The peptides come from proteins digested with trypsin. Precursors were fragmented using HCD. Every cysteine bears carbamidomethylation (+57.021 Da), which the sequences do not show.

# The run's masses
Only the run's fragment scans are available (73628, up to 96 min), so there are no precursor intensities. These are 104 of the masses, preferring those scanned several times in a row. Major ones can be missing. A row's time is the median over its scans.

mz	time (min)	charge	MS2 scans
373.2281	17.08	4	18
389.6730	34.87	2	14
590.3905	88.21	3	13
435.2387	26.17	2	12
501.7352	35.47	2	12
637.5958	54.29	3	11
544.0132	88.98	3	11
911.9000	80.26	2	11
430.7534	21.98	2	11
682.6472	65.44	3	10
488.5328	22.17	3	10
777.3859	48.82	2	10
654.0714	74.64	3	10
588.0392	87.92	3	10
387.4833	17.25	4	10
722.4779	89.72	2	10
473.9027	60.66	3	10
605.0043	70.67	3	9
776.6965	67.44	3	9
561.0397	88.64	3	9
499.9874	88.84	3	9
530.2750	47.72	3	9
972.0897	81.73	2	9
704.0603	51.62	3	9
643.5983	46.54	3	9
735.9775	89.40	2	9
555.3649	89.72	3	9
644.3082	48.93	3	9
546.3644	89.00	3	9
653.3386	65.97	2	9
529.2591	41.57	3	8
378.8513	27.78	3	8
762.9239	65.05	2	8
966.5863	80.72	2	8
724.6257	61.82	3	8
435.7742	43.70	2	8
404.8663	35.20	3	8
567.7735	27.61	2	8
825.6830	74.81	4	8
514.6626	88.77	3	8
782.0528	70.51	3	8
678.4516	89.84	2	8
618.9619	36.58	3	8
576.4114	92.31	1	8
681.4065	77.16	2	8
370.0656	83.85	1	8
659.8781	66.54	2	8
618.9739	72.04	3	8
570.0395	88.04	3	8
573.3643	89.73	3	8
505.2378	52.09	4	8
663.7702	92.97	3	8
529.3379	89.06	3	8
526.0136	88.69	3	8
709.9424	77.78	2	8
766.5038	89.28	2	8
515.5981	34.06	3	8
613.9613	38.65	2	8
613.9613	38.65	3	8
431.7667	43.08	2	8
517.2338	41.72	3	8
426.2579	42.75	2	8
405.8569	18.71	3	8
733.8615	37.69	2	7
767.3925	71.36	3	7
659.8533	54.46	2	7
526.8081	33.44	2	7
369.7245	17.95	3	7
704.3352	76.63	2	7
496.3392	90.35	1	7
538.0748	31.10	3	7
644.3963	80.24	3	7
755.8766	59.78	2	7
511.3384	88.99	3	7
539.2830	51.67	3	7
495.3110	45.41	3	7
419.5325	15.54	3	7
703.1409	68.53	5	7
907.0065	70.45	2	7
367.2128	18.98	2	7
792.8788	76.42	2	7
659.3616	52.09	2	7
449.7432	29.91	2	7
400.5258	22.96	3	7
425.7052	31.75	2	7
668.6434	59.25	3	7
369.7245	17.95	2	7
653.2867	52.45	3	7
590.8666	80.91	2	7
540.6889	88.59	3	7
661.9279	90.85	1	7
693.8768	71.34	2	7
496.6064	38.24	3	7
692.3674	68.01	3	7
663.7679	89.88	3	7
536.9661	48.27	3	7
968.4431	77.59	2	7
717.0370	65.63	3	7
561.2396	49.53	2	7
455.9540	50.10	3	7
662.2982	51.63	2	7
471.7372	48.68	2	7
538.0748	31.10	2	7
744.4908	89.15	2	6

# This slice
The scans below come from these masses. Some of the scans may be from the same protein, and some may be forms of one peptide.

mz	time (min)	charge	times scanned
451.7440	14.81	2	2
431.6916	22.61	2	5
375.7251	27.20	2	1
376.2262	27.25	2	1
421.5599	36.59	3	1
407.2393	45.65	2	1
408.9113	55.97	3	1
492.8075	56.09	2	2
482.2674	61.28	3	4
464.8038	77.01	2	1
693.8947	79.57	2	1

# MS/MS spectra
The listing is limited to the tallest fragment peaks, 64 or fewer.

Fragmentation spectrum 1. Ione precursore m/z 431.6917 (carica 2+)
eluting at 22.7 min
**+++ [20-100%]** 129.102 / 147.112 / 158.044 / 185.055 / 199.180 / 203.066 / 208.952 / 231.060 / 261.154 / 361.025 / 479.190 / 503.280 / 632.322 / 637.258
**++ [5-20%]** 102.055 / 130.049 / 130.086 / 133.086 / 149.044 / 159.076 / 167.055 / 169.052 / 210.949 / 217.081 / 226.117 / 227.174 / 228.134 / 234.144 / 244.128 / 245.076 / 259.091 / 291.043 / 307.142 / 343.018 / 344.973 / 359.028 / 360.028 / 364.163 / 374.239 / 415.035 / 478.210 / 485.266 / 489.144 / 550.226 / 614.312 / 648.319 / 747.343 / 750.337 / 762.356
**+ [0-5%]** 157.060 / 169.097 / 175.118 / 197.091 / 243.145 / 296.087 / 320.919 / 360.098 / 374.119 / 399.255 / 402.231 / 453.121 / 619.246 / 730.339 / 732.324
Peaks accounted for:
129.102,y1-H2O
261.154,y2
147.112,y1
503.280,y4
374.239,y3
130.086,y1-NH3
244.128,y2-NH3
485.266,y4-H2O
245.076,b2
102.055,a1
217.081,a2
489.144,b4
360.098,b3
243.145,y2-H2O
Interpretation: EDDELNK
Assignment confidence: very high

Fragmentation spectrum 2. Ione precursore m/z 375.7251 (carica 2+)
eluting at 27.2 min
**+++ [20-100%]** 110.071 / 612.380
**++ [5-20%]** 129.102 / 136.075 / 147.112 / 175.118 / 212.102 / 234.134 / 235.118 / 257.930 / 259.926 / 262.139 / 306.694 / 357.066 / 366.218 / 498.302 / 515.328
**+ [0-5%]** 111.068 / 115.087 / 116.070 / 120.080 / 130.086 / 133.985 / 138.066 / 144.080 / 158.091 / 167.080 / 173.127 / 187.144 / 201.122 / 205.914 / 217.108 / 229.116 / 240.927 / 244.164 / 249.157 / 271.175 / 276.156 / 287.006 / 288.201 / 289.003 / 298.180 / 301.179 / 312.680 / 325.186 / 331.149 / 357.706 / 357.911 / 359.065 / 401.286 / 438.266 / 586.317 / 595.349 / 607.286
Peaks accounted for:
110.071,Imm-H
612.380,y6
175.118,y1
366.218,parent-H2O²⁺
306.694,y6²⁺
498.302,y5-NH3
515.328,y5
235.118,b2
158.091,y1-NH3
438.266,int. PGLLG
298.180,y6-NH3²⁺
595.349,y6-NH3
217.108,b2-H2O
Interpretation: HPGLLGR at M+1
Assignment confidence: moderate

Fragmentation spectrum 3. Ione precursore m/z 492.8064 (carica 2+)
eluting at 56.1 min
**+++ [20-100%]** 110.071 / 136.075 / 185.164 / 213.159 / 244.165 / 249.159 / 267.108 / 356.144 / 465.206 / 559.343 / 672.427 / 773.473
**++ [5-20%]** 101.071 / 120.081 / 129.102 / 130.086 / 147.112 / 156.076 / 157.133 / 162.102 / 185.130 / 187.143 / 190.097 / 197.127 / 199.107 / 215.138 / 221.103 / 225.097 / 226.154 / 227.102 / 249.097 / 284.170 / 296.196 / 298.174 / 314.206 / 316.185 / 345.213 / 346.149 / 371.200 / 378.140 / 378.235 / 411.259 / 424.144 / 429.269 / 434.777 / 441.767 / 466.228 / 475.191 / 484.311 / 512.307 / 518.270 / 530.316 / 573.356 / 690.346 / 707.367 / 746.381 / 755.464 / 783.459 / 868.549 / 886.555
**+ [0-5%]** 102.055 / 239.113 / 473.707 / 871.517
Peaks accounted for:
672.427,y6
129.102,y1-H2O
147.112,y1
783.459,y7-NH3
157.133,a2
101.071,Imm-Q
185.130,b2
130.086,y1-NH3
573.356,y5
871.517,y8
102.055,Imm-E
Interpretation: IAQVLAELK
Assignment confidence: high

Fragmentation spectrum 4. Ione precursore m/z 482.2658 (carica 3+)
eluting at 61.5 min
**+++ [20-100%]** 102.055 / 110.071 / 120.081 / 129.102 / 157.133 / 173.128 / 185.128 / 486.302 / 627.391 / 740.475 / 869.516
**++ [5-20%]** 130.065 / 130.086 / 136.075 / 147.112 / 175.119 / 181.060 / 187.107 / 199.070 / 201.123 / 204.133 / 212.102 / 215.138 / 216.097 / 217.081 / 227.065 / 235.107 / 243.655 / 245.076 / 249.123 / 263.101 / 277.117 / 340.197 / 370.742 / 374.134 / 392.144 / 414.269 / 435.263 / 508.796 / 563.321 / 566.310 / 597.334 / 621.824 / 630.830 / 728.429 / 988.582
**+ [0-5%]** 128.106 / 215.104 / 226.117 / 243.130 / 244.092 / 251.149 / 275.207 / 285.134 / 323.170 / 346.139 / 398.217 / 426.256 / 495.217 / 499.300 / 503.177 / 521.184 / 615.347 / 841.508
Peaks accounted for:
157.133,a2
120.081,Imm-F
102.055,Imm-E
185.128,b2
129.102,y1-H2O
869.516,y8
508.796,y9²⁺
630.830,y11²⁺
147.112,y1
566.310,y10²⁺
392.144,int. EDF
130.086,y1-NH3
621.824,y11-H2O²⁺
374.134,int. EDF-H2O
435.263,y8²⁺
Interpretation: ALEDFKAQNPAIK
Assignment confidence: high

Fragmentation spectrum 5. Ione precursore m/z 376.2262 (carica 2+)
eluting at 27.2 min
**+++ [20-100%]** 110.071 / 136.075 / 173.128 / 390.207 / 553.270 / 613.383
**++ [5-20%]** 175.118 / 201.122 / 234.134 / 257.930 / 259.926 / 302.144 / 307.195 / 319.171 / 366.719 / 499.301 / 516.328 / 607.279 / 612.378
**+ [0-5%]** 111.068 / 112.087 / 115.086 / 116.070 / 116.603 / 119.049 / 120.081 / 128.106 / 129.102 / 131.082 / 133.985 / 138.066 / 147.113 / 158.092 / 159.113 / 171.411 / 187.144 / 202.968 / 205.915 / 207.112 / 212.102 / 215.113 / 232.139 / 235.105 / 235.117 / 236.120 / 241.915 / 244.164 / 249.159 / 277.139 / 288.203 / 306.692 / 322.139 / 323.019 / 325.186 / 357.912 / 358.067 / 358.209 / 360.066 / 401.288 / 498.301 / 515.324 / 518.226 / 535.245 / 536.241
Peaks accounted for:
110.071,Imm-H
613.383,y6 13C
175.118,y1
612.378,y6
307.195,y6²⁺ 13C
516.328,y5 13C
158.092,y1-NH3
515.324,y5
498.301,y5-NH3
215.113,y2-NH3
112.087,Imm-R-NH3
232.139,y2
235.117,b2
306.692,y6²⁺
Interpretation: HPGLLGR at M+2
Assignment confidence: low

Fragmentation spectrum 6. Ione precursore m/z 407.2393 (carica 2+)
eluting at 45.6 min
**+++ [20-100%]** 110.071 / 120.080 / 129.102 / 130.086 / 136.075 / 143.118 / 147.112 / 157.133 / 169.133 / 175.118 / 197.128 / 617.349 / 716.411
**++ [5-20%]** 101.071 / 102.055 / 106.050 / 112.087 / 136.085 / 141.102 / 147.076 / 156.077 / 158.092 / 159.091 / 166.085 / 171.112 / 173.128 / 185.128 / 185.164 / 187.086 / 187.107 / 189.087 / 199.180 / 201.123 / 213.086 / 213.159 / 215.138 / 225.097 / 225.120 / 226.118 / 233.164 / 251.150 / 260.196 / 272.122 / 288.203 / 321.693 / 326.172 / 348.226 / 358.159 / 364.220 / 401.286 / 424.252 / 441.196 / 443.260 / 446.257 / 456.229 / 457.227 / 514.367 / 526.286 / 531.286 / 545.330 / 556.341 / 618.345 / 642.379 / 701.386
Peaks accounted for:
129.102,y1-H2O
147.112,y1
130.086,y1-NH3
716.411,y6
102.055,Imm-E
441.196,b4
260.196,y2
Interpretation: PEDVLLK
Assignment confidence: low
Other possibilities: VPEVELK (very low); DPLDLLK (very low)
Different peptides fit this precursor.

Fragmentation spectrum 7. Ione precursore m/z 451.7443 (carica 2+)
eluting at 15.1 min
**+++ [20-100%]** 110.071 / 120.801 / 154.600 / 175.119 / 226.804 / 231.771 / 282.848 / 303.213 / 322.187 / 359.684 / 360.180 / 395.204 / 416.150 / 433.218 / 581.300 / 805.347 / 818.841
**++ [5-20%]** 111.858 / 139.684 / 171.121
Peaks accounted for:
359.684,y6²⁺
322.187,b3
110.071,Imm-H
175.119,y1
581.300,b6
395.204,y7²⁺
Interpretation: IAHGTTFR
Assignment confidence: very high

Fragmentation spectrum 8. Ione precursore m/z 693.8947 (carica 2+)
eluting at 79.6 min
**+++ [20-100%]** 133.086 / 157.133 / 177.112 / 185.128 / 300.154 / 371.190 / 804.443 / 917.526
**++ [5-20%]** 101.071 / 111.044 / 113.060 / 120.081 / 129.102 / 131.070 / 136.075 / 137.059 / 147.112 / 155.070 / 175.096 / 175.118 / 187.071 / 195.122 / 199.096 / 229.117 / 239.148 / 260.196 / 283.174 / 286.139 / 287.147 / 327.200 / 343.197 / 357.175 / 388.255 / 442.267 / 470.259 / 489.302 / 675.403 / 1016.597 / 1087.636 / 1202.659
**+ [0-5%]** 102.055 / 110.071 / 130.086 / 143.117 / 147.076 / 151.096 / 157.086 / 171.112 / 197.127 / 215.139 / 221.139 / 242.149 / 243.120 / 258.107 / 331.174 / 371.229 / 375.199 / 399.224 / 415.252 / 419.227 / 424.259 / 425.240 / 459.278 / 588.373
Peaks accounted for:
917.526,y9
300.154,b3
157.133,a2
371.190,b4
804.443,y8
185.128,b2
675.403,y7
1016.597,y10
470.259,b5
286.139,int. DAV
489.302,y5
1202.659,y12
129.102,y1-H2O
147.112,y1
442.267,a5
343.197,a4
388.255,y4
1087.636,y11
260.196,y2
229.117,int. LD
187.071,int. DA
399.224,int. LDAV
130.086,y1-NH3
371.229,y4-NH3
143.117,int. AV-CO
242.149,int. GAL
171.112,int. AV
588.373,y6
102.055,Imm-E
Interpretation: ALDAVIESVTGALK
Assignment confidence: very high

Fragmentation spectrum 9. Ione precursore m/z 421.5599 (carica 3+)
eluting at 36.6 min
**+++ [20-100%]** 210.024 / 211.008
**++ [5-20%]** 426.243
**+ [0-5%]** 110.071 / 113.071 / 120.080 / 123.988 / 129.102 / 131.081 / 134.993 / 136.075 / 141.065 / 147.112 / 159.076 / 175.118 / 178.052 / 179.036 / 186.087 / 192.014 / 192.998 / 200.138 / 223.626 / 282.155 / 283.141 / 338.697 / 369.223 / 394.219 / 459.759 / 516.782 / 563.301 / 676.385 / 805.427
Peaks accounted for:
131.081,a2
120.080,Imm-F
141.065,b2-H2O
129.102,y1-H2O
805.427,y6
159.076,b2
516.782,y8²⁺
147.112,y1
459.759,y7²⁺
Interpretation: TGANIPWIFDK at M+1
Assignment confidence: moderate

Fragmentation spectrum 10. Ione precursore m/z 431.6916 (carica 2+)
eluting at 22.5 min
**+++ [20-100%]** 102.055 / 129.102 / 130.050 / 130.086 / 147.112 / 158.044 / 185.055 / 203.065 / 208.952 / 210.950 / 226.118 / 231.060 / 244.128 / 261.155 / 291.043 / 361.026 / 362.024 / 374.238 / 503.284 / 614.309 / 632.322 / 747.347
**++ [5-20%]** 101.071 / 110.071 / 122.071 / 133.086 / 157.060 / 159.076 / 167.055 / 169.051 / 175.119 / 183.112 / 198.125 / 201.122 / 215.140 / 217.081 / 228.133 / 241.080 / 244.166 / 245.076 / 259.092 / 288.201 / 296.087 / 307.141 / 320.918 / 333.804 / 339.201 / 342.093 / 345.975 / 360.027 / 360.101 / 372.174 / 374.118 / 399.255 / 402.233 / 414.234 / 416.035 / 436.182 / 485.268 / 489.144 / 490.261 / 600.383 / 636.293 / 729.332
Same precursor as scan 1 and at about the same time. Shared peaks include scan 1's b2, b3, b4, y1, y2, y3 and y4.
Peaks accounted for:
129.102,y1-H2O
261.155,y2
147.112,y1
374.238,y3
503.284,y4
102.055,a1
130.086,y1-NH3
244.128,y2-NH3
485.268,y4-H2O
217.081,a2
360.101,b3
342.093,b3-H2O
245.076,b2
489.144,b4
Interpretation: EDDELNK
Assignment confidence: very high

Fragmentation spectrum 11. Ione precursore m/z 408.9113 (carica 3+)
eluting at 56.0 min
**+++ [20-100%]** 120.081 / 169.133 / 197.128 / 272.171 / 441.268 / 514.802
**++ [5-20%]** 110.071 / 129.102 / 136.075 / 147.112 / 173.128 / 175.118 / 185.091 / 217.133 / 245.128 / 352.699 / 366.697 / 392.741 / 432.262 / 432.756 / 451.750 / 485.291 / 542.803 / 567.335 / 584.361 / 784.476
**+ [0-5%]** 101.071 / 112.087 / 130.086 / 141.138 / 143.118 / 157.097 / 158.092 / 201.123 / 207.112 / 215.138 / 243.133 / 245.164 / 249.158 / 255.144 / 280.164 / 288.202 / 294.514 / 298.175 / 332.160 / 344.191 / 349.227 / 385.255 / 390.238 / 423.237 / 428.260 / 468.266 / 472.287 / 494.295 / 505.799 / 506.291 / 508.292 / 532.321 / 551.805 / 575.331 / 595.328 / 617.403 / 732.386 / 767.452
Peaks accounted for:
272.171,y2
175.118,y1
584.361,b6
567.335,b6-NH3
468.266,b10-H2O²⁺
385.255,y3
255.144,y2-NH3
101.071,a2
112.087,Imm-R-NH3
158.092,y1-NH3
Interpretation: GAIVRSGAQIPR
Assignment confidence: high

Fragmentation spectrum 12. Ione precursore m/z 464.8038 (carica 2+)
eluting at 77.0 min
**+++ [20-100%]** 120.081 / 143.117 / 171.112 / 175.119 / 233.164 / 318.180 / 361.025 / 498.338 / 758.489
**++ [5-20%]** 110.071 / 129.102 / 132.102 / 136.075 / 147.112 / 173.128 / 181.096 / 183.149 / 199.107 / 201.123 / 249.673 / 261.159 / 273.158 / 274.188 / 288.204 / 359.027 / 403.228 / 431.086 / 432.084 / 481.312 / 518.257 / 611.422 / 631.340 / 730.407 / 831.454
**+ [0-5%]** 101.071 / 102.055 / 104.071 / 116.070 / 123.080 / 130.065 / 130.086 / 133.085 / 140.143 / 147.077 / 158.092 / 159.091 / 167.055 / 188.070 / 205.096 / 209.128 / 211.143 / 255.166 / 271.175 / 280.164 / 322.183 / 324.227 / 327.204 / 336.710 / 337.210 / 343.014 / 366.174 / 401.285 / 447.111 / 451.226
Peaks accounted for:
120.081,Imm-F
498.338,y4
143.117,a2
758.489,y6
171.112,b2
318.180,b3
175.119,y1
233.164,int. IF-CO
249.673,y4²⁺
611.422,y5
261.159,int. IF
481.312,y4-NH3
183.149,int. IP-CO
288.204,y2
211.143,int. IP
401.285,y3
158.092,y1-NH3
271.175,y2-NH3
324.227,int. IPL
Interpretation: GIFIPLIR
Assignment confidence: low
Other possibilities: GIFLPILR (low)
The sequence fits with Ile and with Leu.

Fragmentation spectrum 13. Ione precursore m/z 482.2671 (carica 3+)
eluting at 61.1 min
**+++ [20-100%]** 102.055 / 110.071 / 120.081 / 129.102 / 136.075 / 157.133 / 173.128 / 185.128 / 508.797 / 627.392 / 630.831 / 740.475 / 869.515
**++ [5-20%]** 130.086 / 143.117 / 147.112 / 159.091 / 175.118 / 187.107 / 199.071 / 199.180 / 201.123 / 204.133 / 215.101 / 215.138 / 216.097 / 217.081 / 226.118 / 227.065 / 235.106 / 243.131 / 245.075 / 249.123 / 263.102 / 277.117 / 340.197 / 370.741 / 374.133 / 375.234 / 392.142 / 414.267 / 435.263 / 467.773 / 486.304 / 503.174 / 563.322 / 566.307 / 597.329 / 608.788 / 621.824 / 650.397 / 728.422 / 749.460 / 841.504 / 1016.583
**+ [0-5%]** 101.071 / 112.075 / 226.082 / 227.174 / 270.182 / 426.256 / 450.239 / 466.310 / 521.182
Same precursor as scan 4 and at about the same time. The peaks in common include scan 4's b2, y1, y8, y8²⁺, y9²⁺, y10²⁺ and y11²⁺.
Peaks accounted for:
157.133,a2
120.081,Imm-F
185.128,b2
129.102,y1-H2O
102.055,Imm-E
630.831,y11²⁺
508.797,y9²⁺
869.515,y8
566.307,y10²⁺
621.824,y11-H2O²⁺
147.112,y1
130.086,y1-NH3
392.142,int. EDF
374.133,int. EDF-H2O
1016.583,y9
435.263,y8²⁺
101.071,Imm-Q
Interpretation: ALEDFKAQNPAIK
Assignment confidence: high

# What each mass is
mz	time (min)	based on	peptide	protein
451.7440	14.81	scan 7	IAHGTTFR	-
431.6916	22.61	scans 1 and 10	EDDELNK	-
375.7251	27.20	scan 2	HPGLLGR at M+1 (uncertain)	-
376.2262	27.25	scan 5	HPGLLGR at M+2 (only a guess)	-
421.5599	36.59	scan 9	TGANIPWIFDK at M+1 (uncertain)	-
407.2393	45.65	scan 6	PEDVLLK (only a guess)	-
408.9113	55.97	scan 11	GAIVRSGAQIPR	-
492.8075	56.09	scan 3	IAQVLAELK	AP2B1 (or a close relative)
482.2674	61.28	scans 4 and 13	ALEDFKAQNPAIK	-
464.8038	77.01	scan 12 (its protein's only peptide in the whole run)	GIFIPLIR (I or L uncertain)	MCM7 (rests on one peptide)
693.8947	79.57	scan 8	ALDAVIESVTGALK	-